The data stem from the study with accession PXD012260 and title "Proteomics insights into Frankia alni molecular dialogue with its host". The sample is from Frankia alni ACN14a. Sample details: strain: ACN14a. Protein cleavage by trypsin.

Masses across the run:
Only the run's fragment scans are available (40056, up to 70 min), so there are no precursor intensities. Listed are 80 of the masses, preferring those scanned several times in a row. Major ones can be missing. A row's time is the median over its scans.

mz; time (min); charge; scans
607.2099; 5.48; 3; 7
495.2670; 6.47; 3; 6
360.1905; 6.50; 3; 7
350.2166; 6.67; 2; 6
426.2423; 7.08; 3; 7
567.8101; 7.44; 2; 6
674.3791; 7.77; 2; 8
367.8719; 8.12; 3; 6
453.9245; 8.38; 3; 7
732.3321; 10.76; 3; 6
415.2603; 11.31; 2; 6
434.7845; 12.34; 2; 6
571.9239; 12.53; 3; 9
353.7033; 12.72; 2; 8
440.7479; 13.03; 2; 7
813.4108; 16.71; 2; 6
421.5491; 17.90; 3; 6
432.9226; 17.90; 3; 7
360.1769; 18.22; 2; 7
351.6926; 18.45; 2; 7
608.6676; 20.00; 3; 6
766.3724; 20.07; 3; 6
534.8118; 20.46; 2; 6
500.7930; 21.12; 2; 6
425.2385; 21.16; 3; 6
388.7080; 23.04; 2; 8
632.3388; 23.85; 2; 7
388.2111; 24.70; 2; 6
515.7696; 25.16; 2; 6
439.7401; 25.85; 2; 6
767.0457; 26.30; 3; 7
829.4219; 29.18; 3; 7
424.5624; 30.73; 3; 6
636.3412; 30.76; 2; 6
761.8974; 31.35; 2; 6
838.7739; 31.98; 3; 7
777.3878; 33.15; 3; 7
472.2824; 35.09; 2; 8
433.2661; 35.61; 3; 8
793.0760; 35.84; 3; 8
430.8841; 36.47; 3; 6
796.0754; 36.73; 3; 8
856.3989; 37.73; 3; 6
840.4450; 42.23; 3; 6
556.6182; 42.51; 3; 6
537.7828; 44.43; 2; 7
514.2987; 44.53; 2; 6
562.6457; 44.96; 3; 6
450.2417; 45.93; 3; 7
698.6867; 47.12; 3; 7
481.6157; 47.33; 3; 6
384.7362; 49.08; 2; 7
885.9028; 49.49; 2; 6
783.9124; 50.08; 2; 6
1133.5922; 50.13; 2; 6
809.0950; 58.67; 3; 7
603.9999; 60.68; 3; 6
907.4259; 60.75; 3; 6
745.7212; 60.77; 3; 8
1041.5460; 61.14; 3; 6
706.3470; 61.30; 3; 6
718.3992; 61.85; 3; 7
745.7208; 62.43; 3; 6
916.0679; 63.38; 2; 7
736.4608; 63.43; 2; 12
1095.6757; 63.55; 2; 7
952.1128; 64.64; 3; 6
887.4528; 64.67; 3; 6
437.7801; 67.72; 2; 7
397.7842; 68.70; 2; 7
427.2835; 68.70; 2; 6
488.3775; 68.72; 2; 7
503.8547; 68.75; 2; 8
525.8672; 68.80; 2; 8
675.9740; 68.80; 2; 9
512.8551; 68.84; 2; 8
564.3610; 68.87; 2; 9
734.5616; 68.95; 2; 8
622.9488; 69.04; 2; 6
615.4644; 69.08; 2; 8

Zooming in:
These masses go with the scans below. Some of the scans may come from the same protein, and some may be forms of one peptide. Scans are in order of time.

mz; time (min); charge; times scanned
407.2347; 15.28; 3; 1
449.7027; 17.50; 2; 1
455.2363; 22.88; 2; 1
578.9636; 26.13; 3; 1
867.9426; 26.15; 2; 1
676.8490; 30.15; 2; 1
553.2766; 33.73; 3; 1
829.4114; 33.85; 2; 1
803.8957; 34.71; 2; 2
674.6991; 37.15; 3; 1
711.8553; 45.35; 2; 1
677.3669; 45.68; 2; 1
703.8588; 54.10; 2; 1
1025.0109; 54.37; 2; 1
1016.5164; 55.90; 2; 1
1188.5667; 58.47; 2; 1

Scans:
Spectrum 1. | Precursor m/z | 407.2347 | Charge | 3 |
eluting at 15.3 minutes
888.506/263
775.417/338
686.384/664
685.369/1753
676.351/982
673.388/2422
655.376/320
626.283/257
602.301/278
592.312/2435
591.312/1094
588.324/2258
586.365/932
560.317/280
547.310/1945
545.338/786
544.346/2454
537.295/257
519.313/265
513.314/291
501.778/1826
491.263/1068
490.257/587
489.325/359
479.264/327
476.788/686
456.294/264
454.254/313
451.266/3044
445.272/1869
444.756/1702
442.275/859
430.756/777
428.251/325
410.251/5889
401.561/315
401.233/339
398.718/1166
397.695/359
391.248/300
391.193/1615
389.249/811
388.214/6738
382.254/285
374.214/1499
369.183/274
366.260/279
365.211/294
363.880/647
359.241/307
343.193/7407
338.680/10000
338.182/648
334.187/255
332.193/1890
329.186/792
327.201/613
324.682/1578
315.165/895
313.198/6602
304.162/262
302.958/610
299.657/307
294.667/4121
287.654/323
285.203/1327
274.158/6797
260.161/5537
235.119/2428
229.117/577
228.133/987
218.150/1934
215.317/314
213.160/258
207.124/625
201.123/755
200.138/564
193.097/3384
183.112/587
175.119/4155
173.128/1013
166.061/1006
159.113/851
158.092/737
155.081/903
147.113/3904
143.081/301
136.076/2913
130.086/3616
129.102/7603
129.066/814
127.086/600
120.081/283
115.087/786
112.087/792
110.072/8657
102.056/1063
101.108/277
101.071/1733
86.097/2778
Fragment annotation: immonium L/I = 86.097; immonium K = 101.108; immonium E = 102.056; immonium H = 110.072; immonium R-NH3 = 112.087; y1-H2O = 129.102; y1-NH3 = 130.086; y1 = 147.113; y2-H2O = 200.138; y2-NH3 = 201.123; int PH-CO = 207.124; int VL = 213.160; y2 = 218.150; int LN = 228.133; int EV = 229.117; int PH = 235.119; b5++ = 274.158; a3 = 285.203; b3 = 313.198; y3-NH3 = 315.165; int VLN = 327.201; y3 = 332.193; int VPH = 334.187; b6++ = 338.680; a4 = 382.254; b7++ = 388.214; precursor-H2O+++ = 401.233; precursor-NH3+++ = 401.561; b4 = 410.251; y4-NH3 = 428.251; b8++ = 444.756; y4 = 445.272; y8++ = 454.254; int HEVL = 479.264; b9++ = 501.778; a5 = 519.313; b10++ = 537.295; y5 = 544.346; b5 = 547.310; y6-H2O = 655.376; y6 = 673.388; b6 = 676.351; b7 = 775.417; b8 = 888.506
Sequences that fit:
- RGVPHEVLNAK, probability 99%
Protein: Protein translocase subunit SecA (secA, Q0RR55)

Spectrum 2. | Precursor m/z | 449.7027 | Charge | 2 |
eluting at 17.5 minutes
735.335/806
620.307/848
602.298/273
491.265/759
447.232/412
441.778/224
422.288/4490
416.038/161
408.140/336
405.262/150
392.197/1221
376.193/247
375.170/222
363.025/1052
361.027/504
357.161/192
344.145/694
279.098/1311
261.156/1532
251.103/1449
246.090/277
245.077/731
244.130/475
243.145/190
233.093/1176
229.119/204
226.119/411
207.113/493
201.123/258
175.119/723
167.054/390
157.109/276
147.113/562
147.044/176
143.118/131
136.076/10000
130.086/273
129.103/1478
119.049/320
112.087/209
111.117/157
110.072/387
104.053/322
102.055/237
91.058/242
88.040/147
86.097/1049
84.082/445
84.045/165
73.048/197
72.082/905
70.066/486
Fragment annotation: immonium V = 72.082; immonium E-H2O = 84.045; immonium K-NH3 = 84.082; immonium D = 88.040; immonium E = 102.055; immonium M = 104.053; y1-H2O = 129.103; y1-NH3 = 130.086; immonium Y = 136.076; y1 = 147.113; int EV-CO = 201.123; int EV = 229.119; y2-H2O = 243.145; y2-NH3 = 244.130; int DE = 245.077; int MN = 246.090; a2 = 251.103; y2 = 261.156; b2 = 279.098; int DEV = 344.145; y3-NH3 = 375.170; y3 = 392.197; b3 = 408.140; y4 = 491.265; y5-H2O = 602.298; y5 = 620.307; y6 = 735.335
Sequences that fit:
- YDEVMNK, probability 99%
Protein: Protein translocase subunit SecA (secA, Q0RR55)

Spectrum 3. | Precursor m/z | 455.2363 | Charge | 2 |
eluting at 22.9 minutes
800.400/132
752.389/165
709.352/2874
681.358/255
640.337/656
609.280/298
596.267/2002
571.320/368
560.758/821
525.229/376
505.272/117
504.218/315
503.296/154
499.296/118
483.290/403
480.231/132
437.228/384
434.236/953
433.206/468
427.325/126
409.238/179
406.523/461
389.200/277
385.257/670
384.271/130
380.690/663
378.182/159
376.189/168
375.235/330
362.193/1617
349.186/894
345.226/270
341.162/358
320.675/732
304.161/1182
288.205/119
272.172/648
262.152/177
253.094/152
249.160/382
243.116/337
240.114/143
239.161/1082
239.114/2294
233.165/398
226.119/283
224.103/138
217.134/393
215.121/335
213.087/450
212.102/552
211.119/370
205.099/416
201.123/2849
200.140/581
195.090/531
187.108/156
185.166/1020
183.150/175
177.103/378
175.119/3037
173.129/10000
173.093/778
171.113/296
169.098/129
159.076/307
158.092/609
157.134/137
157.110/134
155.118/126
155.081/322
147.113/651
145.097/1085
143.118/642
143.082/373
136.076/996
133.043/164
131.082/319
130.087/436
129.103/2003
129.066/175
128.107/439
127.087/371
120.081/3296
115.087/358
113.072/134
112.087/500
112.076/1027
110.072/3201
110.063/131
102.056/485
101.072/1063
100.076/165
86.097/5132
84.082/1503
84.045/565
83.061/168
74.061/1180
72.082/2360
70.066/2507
Fragment annotation: immonium V = 72.082; a1 = 74.061; immonium E-H2O = 84.045; immonium L/I = 86.097; immonium E = 102.056; immonium R-NH3 = 112.087; immonium Y = 136.076; y1-H2O = 157.110; y1-NH3 = 158.092; a2 = 173.129; y1 = 175.119; b2 = 201.123; y2 = 304.161; y3 = 433.206; y4 = 596.267; y5 = 709.352
Sequences that fit:
- TVIYEER, probability 99%
Protein: Protein translocase subunit SecA (secA, Q0RR55)

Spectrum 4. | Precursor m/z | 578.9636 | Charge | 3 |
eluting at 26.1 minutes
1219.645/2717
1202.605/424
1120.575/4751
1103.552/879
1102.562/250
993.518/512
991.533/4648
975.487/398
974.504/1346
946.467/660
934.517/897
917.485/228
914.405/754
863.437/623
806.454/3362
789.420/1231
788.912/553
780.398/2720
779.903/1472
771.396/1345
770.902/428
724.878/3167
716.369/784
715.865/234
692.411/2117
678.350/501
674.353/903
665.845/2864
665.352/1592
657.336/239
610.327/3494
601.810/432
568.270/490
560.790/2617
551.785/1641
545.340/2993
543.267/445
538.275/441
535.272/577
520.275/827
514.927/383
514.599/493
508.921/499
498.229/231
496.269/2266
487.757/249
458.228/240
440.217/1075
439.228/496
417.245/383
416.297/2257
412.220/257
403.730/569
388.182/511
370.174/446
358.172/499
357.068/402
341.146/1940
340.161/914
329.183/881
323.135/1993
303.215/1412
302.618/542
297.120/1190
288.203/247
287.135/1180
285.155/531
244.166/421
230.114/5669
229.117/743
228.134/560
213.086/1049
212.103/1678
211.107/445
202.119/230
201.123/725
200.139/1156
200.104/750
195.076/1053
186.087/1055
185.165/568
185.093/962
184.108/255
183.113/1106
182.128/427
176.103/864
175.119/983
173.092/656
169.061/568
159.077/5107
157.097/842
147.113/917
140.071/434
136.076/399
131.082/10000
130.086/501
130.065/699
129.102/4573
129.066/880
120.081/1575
Fragment annotation: immonium F = 120.081; y1-H2O = 129.102; y1-NH3 = 130.086; a2 = 131.082; y1 = 147.113; b2 = 159.077; int GQ = 186.087; int AQ = 200.104; y3-NH3++ = 200.139; int VE-CO = 201.123; int QT-CO = 202.119; int VE-H2O = 211.107; int QT-H2O = 212.103; int QV = 228.134; int VE = 229.117; int QT = 230.114; b3 = 287.135; y2 = 303.215; int TQV = 329.183; int QTQ-H2O = 340.161; int QTQ = 358.172; b4-H2O = 370.174; b4 = 388.182; y6++ = 403.730; y3 = 416.297; int TQVE = 458.228; y8-NH3++ = 487.757; y8++ = 496.269; b5-H2O = 498.229; y4 = 545.340; y9-H2O++ = 551.785; y9++ = 560.790; y10-NH3++ = 601.810; y10++ = 610.327; y11-H2O++ = 665.352; y11-NH3++ = 665.845; y11++ = 674.353; y5 = 692.411; y12-NH3++ = 716.369; y12++ = 724.878; y13-H2O++ = 779.903; y13-NH3++ = 780.398; y13++ = 788.912; y6-NH3 = 789.420; y6 = 806.454; y7-NH3 = 917.485; y7 = 934.517; y8-NH3 = 974.504; y8 = 991.533; y9-H2O = 1102.562; y9-NH3 = 1103.552; y9 = 1120.575; y10-NH3 = 1202.605; y10 = 1219.645
Sequences that fit:
- SAQTQVEGQNFEIRK, probability 99%
Protein: Protein translocase subunit SecA (secA, Q0RR55)

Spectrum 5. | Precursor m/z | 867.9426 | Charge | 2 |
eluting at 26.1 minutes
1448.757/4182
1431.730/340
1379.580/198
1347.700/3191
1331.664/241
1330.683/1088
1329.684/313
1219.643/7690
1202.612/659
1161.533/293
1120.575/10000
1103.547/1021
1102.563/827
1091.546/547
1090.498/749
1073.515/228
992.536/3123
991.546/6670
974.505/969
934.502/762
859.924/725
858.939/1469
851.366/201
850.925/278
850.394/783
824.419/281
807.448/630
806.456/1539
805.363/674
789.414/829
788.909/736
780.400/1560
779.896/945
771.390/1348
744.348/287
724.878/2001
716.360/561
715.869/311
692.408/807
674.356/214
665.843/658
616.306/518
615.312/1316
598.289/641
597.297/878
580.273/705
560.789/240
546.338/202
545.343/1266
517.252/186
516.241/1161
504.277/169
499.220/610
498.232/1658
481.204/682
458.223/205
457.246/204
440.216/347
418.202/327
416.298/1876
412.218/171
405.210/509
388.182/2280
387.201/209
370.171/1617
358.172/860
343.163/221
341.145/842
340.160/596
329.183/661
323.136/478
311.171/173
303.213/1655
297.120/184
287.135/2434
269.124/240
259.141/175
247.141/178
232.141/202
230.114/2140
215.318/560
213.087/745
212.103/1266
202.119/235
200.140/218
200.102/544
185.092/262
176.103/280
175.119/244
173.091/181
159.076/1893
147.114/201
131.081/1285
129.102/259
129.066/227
The same neutral mass as scan 4, in a different charge state and at about the same time. Recurring here: that scan's y7, y8, y9, y9++, y10, y11++, y12++ and y13++.
Fragment annotation: y1-H2O = 129.102; a2 = 131.081; y1 = 147.114; b2 = 159.076; int AQ = 200.102; int QT-CO = 202.119; int QT-H2O = 212.103; int QT = 230.114; a3 = 259.141; b3-H2O = 269.124; b3 = 287.135; y2 = 303.213; int TQV-H2O = 311.171; int TQV = 329.183; int QTQ-H2O = 340.160; int QTQ = 358.172; b4-H2O = 370.171; b4 = 388.182; y3 = 416.298; int TQVE = 458.223; b5-H2O = 498.232; b5-NH3 = 499.220; b5 = 516.241; y4 = 545.343; y9++ = 560.789; b6-H2O = 597.297; b6-NH3 = 598.289; b6 = 615.312; y11-NH3++ = 665.843; y11++ = 674.356; y5 = 692.408; y12-H2O++ = 715.869; y12-NH3++ = 716.360; y12++ = 724.878; b7 = 744.348; y13-H2O++ = 779.896; y13-NH3++ = 780.400; y13++ = 788.909; y6-NH3 = 789.414; y6 = 806.456; y14++ = 824.419; precursor-H2O++ = 858.939; y7 = 934.502; y8-NH3 = 974.505; y8 = 991.546; y9-H2O = 1102.563; y9-NH3 = 1103.547; y9 = 1120.575; y10-NH3 = 1202.612; y10 = 1219.643; y11-H2O = 1329.684; y11-NH3 = 1330.683; y11 = 1347.700; y12-NH3 = 1431.730; y12 = 1448.757
Sequences that fit:
- SAQTQVEGQNFEIRK, probability 99%
Protein: Protein translocase subunit SecA (secA, Q0RR55)
Probable co-eluting peptide: AVGEGC[+57.0215]AVGEGC[+57.0215]AVGEGR, charge 2, m/z 867.88; its peaks: y1 = 175.119; y2 = 232.141; y4 = 418.202; y8 = 805.363; y11 = 1090.498; y12 = 1161.533

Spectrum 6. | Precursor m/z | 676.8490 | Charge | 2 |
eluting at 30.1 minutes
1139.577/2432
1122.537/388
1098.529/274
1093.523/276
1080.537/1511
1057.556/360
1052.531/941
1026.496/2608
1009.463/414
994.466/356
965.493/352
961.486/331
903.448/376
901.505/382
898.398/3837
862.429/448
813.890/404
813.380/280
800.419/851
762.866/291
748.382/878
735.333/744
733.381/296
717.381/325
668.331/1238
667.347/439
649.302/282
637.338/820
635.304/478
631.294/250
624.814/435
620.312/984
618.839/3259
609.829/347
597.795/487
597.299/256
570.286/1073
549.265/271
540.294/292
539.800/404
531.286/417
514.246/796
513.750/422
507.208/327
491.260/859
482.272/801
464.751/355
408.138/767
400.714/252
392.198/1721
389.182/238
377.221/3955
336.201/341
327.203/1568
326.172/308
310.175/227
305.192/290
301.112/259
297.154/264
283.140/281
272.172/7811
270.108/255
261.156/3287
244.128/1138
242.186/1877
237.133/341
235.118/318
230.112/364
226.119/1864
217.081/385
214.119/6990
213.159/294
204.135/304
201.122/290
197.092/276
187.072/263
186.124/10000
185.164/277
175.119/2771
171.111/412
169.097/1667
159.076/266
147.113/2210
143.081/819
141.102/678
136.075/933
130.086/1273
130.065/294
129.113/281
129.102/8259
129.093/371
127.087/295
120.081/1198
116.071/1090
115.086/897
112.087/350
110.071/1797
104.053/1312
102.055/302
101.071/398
Compared with scan 2, the neutral mass is about 454.29 Da heavier. Shared peaks include that scan's y1, y2, y3, y4, y5 and y6. Moved by the same mass: that scan's b2 to 733.381 (b6 here), b3 to 862.429 (b7 here).
Fragment annotation: immonium E = 102.055; immonium M = 104.053; y1-H2O = 129.102; y1-NH3 = 130.086; immonium Y = 136.075; y1 = 147.113; int VL-CO = 185.164; a2 = 186.124; b2-NH3 = 197.092; int VL = 213.159; b2 = 214.119; int LK = 242.186; y2-NH3 = 244.128; y2 = 261.156; b3-NH3 = 310.175; b3 = 327.203; y3 = 392.198; int YDE = 408.138; y4 = 491.260; int YDEV = 507.208; y8++ = 513.750; y9++ = 570.286; y5 = 620.312; precursor-NH3++ = 668.331; b6 = 733.381; y6 = 735.333; b7 = 862.429; y7 = 898.398; b8 = 961.486; y8-NH3 = 1009.463; y8 = 1026.496; y9-NH3 = 1122.537; y9 = 1139.577
Sequences that fit:
- NVLKYDEVMNK, probability 99%
Protein: Protein translocase subunit SecA (secA, Q0RR55)

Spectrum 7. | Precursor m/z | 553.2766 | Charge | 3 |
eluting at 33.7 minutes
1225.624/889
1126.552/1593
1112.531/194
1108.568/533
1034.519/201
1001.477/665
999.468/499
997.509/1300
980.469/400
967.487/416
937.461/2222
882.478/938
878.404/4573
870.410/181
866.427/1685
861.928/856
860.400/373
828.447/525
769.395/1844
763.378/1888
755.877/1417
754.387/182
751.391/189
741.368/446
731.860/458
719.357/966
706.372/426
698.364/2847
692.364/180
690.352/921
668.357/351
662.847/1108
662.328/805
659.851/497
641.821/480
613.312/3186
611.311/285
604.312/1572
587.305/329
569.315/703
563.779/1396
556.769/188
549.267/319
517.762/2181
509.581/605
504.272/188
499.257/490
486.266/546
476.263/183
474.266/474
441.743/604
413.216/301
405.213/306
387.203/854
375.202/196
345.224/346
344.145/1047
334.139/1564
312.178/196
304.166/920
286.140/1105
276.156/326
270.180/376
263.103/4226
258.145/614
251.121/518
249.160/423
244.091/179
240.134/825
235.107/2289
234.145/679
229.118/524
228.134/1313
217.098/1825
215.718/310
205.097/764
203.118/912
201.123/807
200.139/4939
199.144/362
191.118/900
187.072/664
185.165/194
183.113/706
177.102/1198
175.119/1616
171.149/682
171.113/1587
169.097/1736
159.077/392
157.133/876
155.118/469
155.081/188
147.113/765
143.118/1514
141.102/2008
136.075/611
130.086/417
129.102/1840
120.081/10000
Fragment annotation: immonium F = 120.081; y1-H2O = 129.102; y1-NH3 = 130.086; y1 = 147.113; a2 = 235.107; y2-H2O = 258.145; b2 = 263.103; int AVV = 270.180; y2 = 276.156; int DAV = 286.140; b3 = 334.139; int VED = 344.145; y3 = 413.216; y7++ = 441.743; y8++ = 499.257; y9++ = 563.779; y4 = 569.315; y10-H2O++ = 604.312; y10++ = 613.312; y11++ = 662.847; y5 = 698.364; y6-H2O = 751.391; y13++ = 755.877; y6 = 769.395; y7 = 882.478; y8 = 997.509; y9 = 1126.552; y10 = 1225.624
Sequences that fit:
- FDAVVEDIAERHEK, probability 99%
Protein: Protein translocase subunit SecA (secA, Q0RR55)

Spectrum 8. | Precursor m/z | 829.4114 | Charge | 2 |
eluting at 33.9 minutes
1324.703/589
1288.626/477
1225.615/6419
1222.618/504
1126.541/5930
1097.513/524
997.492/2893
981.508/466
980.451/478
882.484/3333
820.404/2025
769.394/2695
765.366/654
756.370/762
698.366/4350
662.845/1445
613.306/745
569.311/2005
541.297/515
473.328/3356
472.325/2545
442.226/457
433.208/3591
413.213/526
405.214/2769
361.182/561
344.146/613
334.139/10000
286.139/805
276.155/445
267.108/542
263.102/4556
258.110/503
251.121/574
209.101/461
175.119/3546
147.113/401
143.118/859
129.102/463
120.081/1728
Same neutral mass as scan 7, in a different charge state and at about the same time. Recurring here: scan 7's y5, y6, y7, y8, y9, y10, y10++ and y11++.
Fragment annotation: immonium F = 120.081; y1-H2O = 129.102; y1 = 147.113; b2 = 263.102; int HE = 267.108; y2 = 276.155; int DAV = 286.139; b3 = 334.139; int VED = 344.146; a4 = 405.214; y3 = 413.213; b4 = 433.208; y4 = 569.311; y10++ = 613.306; y11++ = 662.845; y5 = 698.366; b13++ = 756.370; y6 = 769.394; precursor-H2O++ = 820.404; y7 = 882.484; y8 = 997.492; y9 = 1126.541; y10 = 1225.615; y11 = 1324.703
Sequences that fit:
- FDAVVEDIAERHEK, probability 99%
Protein: Protein translocase subunit SecA (secA, Q0RR55)

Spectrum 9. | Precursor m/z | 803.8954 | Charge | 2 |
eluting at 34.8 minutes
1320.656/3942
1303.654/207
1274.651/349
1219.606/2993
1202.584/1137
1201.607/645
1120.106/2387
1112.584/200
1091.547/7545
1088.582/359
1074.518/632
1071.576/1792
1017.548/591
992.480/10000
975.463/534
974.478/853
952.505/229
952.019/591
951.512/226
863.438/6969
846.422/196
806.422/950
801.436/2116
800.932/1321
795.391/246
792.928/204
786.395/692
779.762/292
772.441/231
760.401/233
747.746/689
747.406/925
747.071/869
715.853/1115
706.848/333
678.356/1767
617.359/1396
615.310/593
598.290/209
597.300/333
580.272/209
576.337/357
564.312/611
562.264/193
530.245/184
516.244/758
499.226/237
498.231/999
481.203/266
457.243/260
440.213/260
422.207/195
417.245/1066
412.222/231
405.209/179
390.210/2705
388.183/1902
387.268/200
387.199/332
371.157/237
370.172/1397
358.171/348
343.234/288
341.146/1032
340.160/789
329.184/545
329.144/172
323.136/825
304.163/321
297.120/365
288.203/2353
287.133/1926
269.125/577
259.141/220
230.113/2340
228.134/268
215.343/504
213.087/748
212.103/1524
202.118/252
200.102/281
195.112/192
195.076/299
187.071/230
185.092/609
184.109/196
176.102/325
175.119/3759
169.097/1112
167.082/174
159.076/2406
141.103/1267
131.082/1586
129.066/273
Compared with scan 4, the neutral mass is about 128.09 Da lighter. Shared peaks include scan 4's b2, b3 and b4. Moved by the same mass: that scan's y2 to 175.119 (y1 here), y3 to 288.203 (y2 here), y4 to 417.245 (y3 here), y5 to 564.312 (y4 here), y6 to 678.356 (y5 here).
Fragment annotation: a2 = 131.082; b2 = 159.076; y1 = 175.119; int EG = 187.071; int AQ = 200.102; int QT-CO = 202.118; int QT-H2O = 212.103; int QV = 228.134; int QT = 230.113; a3 = 259.141; b3-H2O = 269.125; b3 = 287.133; y2 = 288.203; int TQV = 329.184; int QTQ-H2O = 340.160; int QTQ = 358.171; b4-H2O = 370.172; b4-NH3 = 371.157; b4 = 388.183; y3 = 417.245; int QTQV = 457.243; b5-H2O = 498.231; b5 = 516.244; y4 = 564.312; b6-H2O = 597.300; b6 = 615.310; y5 = 678.356; y12-H2O++ = 715.853; y6 = 806.422; y7 = 863.438; y8 = 992.480; y9-NH3 = 1074.518; y9 = 1091.547; y10-H2O = 1201.607; y10-NH3 = 1202.584; y10 = 1219.606; y11 = 1320.656
Sequences that fit:
- SAQTQVEGQNFEIR, probability 99%
Protein: Protein translocase subunit SecA (secA, Q0RR55)

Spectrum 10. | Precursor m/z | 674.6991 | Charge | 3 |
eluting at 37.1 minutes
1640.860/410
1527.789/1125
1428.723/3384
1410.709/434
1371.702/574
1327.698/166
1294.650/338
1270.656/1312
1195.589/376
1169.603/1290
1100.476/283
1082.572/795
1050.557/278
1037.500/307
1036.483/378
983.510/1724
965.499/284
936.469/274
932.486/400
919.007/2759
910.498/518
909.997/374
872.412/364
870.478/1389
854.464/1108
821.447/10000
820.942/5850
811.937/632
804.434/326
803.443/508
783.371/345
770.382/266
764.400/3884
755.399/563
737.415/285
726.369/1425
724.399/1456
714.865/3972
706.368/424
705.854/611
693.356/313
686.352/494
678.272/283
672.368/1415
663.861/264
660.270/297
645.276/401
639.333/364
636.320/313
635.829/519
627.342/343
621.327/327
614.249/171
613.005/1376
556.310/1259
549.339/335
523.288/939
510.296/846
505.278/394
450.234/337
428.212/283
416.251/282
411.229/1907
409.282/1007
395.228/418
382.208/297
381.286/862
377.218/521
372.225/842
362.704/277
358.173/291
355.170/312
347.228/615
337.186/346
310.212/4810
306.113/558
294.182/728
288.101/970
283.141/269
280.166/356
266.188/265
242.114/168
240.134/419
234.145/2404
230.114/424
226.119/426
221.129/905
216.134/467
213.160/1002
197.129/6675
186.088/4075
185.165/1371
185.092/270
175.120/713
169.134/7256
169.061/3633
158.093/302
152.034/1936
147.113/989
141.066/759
Fragment annotation: y1 = 147.113; a2 = 158.093; b2-NH3 = 169.061; int PV-CO = 169.134; int VL-CO = 185.165; b2 = 186.088; int PV = 197.129; int VL = 213.160; y2-H2O = 216.134; int QP = 226.119; y2 = 234.145; b3 = 283.141; int PVL = 310.212; y3 = 347.228; y6-NH3++ = 355.170; b4 = 382.208; int PVLV = 409.282; y4 = 510.296; y17+++ = 613.005; y5-H2O = 621.327; y11++ = 635.829; y5 = 639.333; y12++ = 686.352; y13-H2O++ = 705.854; y13++ = 714.865; y6 = 726.369; y14-H2O++ = 755.399; y14++ = 764.400; y15-H2O++ = 811.937; y15++ = 820.942; y15++ M+1 = 821.447; y7 = 854.464; y16++ = 870.478; y17-H2O++ = 909.997; y17-NH3++ = 910.498; y17++ = 919.007; y8-H2O = 965.499; y8 = 983.510; y9 = 1082.572; y10 = 1169.603; y11 = 1270.656; y12 = 1371.702; y13-H2O = 1410.709; y13 = 1428.723; y14 = 1527.789; y15 = 1640.860
Sequences that fit:
- GQPVLVGTTSVEKSEYLSK, probability 99%
Protein: Protein translocase subunit SecA (secA, Q0RR55)

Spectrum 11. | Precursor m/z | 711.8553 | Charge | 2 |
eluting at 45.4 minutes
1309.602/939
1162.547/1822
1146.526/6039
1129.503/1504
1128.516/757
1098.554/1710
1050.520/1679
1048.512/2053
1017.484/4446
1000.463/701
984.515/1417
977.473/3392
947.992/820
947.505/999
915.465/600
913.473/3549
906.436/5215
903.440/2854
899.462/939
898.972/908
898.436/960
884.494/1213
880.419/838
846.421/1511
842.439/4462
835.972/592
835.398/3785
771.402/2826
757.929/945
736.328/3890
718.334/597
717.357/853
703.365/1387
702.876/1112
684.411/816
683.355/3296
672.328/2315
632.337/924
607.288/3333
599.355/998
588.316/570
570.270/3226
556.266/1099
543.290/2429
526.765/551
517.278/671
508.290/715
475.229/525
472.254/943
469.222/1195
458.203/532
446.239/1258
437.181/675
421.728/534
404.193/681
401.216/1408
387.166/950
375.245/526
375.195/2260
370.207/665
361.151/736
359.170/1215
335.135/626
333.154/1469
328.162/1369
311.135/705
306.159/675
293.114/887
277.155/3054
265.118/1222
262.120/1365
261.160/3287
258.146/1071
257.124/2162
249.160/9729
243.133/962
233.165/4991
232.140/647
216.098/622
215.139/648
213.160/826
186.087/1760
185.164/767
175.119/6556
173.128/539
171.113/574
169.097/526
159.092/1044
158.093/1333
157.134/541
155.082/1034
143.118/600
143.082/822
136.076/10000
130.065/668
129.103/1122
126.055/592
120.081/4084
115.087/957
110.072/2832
Fragment annotation: immonium F = 120.081; y1-NH3 = 158.093; y1 = 175.119; a2 = 233.165; int NAA = 257.124; b2 = 261.160; int NAAA = 328.162; int FNA = 333.154; int FNAA = 404.193; y3 = 437.181; b4 = 446.239; b5 = 517.278; y5-CH4SO = 543.290; b6 = 588.316; y5 = 607.288; y6-CH4SO = 672.328; y6 = 736.328; y7-CH4SO = 771.402; y7 = 835.398; y8-CH4SO = 842.439; y8 = 906.436; y9-CH4SO = 913.473; y9 = 977.473; y10-CH4SO = 984.515; y10 = 1048.512; y11-CH4SO = 1098.554; y11 = 1162.547
Sequences that fit:
- LFNAAAVEGIM[+15.9949]DR, probability 99%
Protein: Protein translocase subunit SecA (secA, Q0RR55)
Probable co-eluting peptide: LYENGYITYMR, charge 2, m/z 711.84; its peaks: b2 = 277.155; y2 = 306.159; y3 = 469.222; y4 = 570.270; y5 = 683.355; y6 = 846.421; y7 = 903.440; y8 = 1017.484; y9 = 1146.526

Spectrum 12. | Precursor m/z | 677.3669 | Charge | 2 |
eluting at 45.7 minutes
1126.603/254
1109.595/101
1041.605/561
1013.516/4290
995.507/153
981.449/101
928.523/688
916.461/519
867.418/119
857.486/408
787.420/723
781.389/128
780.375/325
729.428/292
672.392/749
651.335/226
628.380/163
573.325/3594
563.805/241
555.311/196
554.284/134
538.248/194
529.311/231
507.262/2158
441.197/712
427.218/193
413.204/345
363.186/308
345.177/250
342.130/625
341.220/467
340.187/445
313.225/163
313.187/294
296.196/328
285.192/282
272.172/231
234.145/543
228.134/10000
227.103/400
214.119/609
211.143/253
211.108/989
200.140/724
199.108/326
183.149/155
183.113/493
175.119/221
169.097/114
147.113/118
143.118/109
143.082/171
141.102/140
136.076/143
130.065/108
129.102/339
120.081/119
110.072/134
Fragment annotation: y1-H2O = 129.102; y1 = 147.113; int IP-CO = 183.149; int PE-CO = 199.108; a2 = 200.140; b2-NH3 = 211.108; int IP = 211.143; int PE = 227.103; b2 = 228.134; y2 = 234.145; a3 = 313.225; int IPE = 340.187; b3 = 341.220; int PED = 342.130; y3-H2O = 345.177; y3 = 363.186; int PIES = 427.218; int PEDV = 441.197; y9++ = 507.262; int PEDVP = 538.248; y5-H2O = 555.311; y10++ = 563.805; y5 = 573.325; int PEDVPI = 651.335; y6 = 672.392; y7 = 787.420; y8 = 916.461; y9-H2O = 995.507; y9 = 1013.516; y10 = 1126.603
Sequences that fit:
- LNIPEDVPIESK, probability 99%
Protein: Protein translocase subunit SecA (secA, Q0RR55)

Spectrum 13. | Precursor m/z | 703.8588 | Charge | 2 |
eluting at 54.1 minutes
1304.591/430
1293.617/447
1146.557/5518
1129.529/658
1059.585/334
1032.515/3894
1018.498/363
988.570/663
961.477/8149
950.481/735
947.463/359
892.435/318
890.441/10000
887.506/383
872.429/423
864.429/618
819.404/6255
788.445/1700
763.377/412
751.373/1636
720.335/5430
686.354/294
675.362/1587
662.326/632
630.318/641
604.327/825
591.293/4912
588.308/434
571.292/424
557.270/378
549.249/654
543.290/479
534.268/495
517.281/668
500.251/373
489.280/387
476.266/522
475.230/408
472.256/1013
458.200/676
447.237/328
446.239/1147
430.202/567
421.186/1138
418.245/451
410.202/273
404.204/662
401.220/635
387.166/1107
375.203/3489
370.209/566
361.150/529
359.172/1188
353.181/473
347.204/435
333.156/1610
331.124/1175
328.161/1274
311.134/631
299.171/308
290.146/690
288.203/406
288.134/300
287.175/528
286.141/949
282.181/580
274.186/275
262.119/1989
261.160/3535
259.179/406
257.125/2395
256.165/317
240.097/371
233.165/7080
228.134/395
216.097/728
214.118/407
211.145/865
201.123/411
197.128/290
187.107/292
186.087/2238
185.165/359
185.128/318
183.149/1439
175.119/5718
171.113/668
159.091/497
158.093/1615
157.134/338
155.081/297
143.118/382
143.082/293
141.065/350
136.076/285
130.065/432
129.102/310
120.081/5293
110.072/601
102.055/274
Compared with scan 11, this peptide measures about 15.99 Da lighter. Recurring here: scan 11's b2, b4, b5, b6 and y1. Shifted by that mass: that scan's y3 to 421.186, y5 to 591.293, y6 to 720.335, y7 to 819.404, y8 to 890.441.
Fragment annotation: immonium E = 102.055; immonium F = 120.081; int AA = 143.082; int AV-CO = 143.118; y1-NH3 = 158.093; int AV = 171.113; y1 = 175.119; int NA = 186.087; int AAA = 214.118; a2 = 233.165; int NAA = 257.125; b2 = 261.160; int FN = 262.119; int VEG = 286.141; y2 = 290.146; int NAAA = 328.161; int FNA = 333.156; a3 = 347.204; b3 = 375.203; y7++ = 410.202; a4 = 418.245; y3 = 421.186; b4 = 446.239; a5 = 489.280; b5-NH3 = 500.251; b5 = 517.281; y4 = 534.268; b6-NH3 = 571.292; b6 = 588.308; y5 = 591.293; y6 = 720.335; y7 = 819.404; y8-H2O = 872.429; y8 = 890.441; y9 = 961.477; y10 = 1032.515; y11-NH3 = 1129.529; y11 = 1146.557; y12 = 1293.617
Sequences that fit:
- LFNAAAVEGIMDR, probability 99%
Protein: Protein translocase subunit SecA (secA, Q0RR55)

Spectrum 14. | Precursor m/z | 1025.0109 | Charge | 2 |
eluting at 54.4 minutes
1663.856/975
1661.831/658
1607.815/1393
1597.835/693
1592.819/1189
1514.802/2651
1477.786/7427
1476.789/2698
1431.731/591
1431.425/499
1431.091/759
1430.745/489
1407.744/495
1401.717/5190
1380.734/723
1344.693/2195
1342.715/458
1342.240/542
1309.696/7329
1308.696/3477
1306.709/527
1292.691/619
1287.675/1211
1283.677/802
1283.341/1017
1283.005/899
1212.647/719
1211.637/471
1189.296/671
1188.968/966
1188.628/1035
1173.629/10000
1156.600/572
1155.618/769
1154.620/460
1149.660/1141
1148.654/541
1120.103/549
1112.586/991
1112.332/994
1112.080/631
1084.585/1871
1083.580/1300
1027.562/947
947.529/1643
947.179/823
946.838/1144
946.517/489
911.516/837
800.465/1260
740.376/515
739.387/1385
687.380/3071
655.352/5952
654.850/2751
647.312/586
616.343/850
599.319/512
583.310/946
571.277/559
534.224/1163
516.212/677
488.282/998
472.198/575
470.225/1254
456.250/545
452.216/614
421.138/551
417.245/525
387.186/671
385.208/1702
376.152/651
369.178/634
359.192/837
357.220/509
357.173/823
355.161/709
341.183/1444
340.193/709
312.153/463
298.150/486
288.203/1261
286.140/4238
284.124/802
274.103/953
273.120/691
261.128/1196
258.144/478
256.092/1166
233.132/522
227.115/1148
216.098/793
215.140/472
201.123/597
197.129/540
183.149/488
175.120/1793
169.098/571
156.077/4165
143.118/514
Fragment annotation: y1 = 175.120; b3-H2O = 256.092; b3 = 274.103; y2 = 288.203; a4 = 359.192; b4-H2O = 369.178; int DIM[+15.9949] = 376.152; b4 = 387.186; y3 = 417.245; b5-CH4SO = 470.225; y4 = 488.282; b5-H2O = 516.212; b5 = 534.224; b6-CH4SO = 583.310; y5-NH3 = 599.319; y5 = 616.343; b6 = 647.312; y6 = 687.380; y7 = 800.465; y8 = 947.529; y10-H2O = 1155.618; y10-NH3 = 1156.600; y10 = 1173.629; y11 = 1287.675; y12 = 1344.693; y13 = 1401.717; y14 = 1514.802; y15-CH4SO = 1597.835; y15 = 1661.831
Sequences that fit:
- GTDIM[+15.9949]LGGNPEFIAQAELR selected as M+1, probability 99%
Protein: Protein translocase subunit SecA (secA, Q0RR55)

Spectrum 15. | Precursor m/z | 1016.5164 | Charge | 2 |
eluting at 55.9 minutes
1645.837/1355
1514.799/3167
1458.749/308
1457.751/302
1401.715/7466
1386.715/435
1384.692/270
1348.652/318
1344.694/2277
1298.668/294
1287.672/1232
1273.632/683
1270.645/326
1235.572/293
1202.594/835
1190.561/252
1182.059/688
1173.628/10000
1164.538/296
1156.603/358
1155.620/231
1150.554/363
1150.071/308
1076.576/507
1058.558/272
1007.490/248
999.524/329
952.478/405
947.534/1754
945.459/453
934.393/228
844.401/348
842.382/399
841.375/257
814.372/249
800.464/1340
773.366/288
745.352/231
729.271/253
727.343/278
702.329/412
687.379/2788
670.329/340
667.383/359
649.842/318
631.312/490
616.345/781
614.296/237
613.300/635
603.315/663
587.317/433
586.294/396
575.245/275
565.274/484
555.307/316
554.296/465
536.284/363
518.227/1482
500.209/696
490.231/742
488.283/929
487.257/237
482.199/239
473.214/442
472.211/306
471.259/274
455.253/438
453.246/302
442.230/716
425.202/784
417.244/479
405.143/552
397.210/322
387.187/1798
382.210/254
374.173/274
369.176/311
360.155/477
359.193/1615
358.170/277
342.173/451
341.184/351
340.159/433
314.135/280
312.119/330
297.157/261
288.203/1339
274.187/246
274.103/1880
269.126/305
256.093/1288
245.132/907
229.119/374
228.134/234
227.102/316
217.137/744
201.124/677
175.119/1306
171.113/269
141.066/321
Fragment annotation: b2-H2O = 141.066; int LG = 171.113; y1 = 175.119; int DI-CO = 201.124; int IM-CO = 217.137; int PE = 227.102; int LGG = 228.134; int DI = 229.119; int IM = 245.132; b3-H2O = 256.093; int GNP = 269.126; b3 = 274.103; y2 = 288.203; a4 = 359.193; b4-H2O = 369.176; int PEF = 374.173; b4 = 387.187; y3 = 417.244; int QAEL = 442.230; y4-NH3 = 471.259; int PEFI = 487.257; y4 = 488.283; a5 = 490.231; b5 = 518.227; y10++ = 587.317; a6 = 603.315; b6-H2O = 613.300; y5 = 616.345; b6 = 631.312; b7-H2O = 670.329; y6 = 687.379; b8-H2O = 727.343; b8 = 745.352; y7 = 800.464; y8 = 947.534; y9-H2O = 1058.558; y9 = 1076.576; y10-H2O = 1155.620; y10-NH3 = 1156.603; y10 = 1173.628; y11-NH3 = 1270.645; y11 = 1287.672; y12 = 1344.694; y13-NH3 = 1384.692; y13 = 1401.715; y14 = 1514.799; y15 = 1645.837
Sequences that fit:
- GTDIMLGGNPEFIAQAELR, probability 99%
Protein: Protein translocase subunit SecA (secA, Q0RR55)

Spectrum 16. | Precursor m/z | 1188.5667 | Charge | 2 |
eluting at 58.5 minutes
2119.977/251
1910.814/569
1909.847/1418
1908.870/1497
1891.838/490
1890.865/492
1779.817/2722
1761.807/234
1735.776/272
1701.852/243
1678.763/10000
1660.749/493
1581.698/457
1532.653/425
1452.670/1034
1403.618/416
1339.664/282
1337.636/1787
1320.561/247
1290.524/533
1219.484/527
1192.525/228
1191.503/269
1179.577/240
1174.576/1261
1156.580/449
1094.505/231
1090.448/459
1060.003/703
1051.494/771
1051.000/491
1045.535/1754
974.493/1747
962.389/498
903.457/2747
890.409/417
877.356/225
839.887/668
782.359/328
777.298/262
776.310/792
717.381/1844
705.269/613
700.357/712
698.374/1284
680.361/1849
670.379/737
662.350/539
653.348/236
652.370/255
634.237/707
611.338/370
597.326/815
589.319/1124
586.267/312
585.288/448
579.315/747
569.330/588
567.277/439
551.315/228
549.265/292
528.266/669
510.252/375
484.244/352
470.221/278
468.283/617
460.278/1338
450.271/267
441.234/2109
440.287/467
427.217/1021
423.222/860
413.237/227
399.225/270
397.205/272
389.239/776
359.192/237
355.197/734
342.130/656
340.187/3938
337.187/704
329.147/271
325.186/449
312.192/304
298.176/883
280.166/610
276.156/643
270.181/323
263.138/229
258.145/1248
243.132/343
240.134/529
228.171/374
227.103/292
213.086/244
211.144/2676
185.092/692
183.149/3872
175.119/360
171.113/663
Fragment annotation: b2 = 171.113; int PI-CO = 183.149; int SP = 185.092; int PI = 211.144; int PE = 227.103; b3-H2O = 240.134; int IE = 243.132; b3 = 258.145; y2 = 276.156; int LSP-H2O = 280.166; int LSP = 298.176; int QEA = 329.147; b4-H2O = 337.187; int PIE = 340.187; int PED = 342.130; b4 = 355.197; y3 = 389.239; int SPIE = 427.217; a5 = 440.287; int PIET = 441.234; b5-H2O = 450.271; y4 = 460.278; b5 = 468.283; a6 = 569.330; b6-H2O = 579.315; y5 = 589.319; b6 = 597.326; int PEDYE = 634.237; a7 = 670.379; b7-H2O = 680.361; b7 = 698.374; y6-NH3 = 700.357; int PEDYEA = 705.269; y6 = 717.381; y13-H2O++ = 782.359; y14++ = 839.887; y15++ = 890.409; y7 = 903.457; y8 = 974.493; y9 = 1045.535; y18-H2O++ = 1051.000; y18-NH3++ = 1051.494; y18++ = 1060.003; y19-H2O++ = 1094.505; y10 = 1174.576; precursor-H2O++ = 1179.577; y11 = 1337.636; y12 = 1452.670; y13 = 1581.698; y14-H2O = 1660.749; y14 = 1678.763; y15-H2O = 1761.807; y15 = 1779.817; y16-NH3 = 1891.838; y16 = 1908.870
Sequences that fit:
- GLSPIETPEDYEAAWQEALEK, probability 99%
Protein: Protein translocase subunit SecA (secA, Q0RR55)

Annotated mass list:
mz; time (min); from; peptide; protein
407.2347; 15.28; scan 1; RGVPHEVLNAK; secA
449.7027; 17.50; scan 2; YDEVMNK; secA
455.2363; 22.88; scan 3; TVIYEER; secA
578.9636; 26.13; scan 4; SAQTQVEGQNFEIRK; secA
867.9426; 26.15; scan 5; SAQTQVEGQNFEIRK; secA
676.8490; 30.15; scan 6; NVLKYDEVMNK; secA
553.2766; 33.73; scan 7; FDAVVEDIAERHEK; secA
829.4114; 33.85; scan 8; FDAVVEDIAERHEK; secA
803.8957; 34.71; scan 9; SAQTQVEGQNFEIR; secA
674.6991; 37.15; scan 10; GQPVLVGTTSVEKSEYLSK; secA
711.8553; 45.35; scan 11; LFNAAAVEGIM[+15.9949]DR; secA
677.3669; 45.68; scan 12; LNIPEDVPIESK; secA
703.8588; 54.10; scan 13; LFNAAAVEGIMDR; secA
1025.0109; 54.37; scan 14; GTDIM[+15.9949]LGGNPEFIAQAELR selected as M+1; secA
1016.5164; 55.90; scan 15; GTDIMLGGNPEFIAQAELR; secA
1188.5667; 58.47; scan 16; GLSPIETPEDYEAAWQEALEK; secA

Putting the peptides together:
- Scans 1, 2, 3, 4, 5, 6, 7, 8, 9, 10, 11, 12, 13, 14, 15 and 16: 12 peptides of Protein translocase subunit SecA (secA, Q0RR55). These scans cover residues 415-447, 452-462, 490-508, 511-531, 592-616, 624-649 and 652-658 of its 987 residues.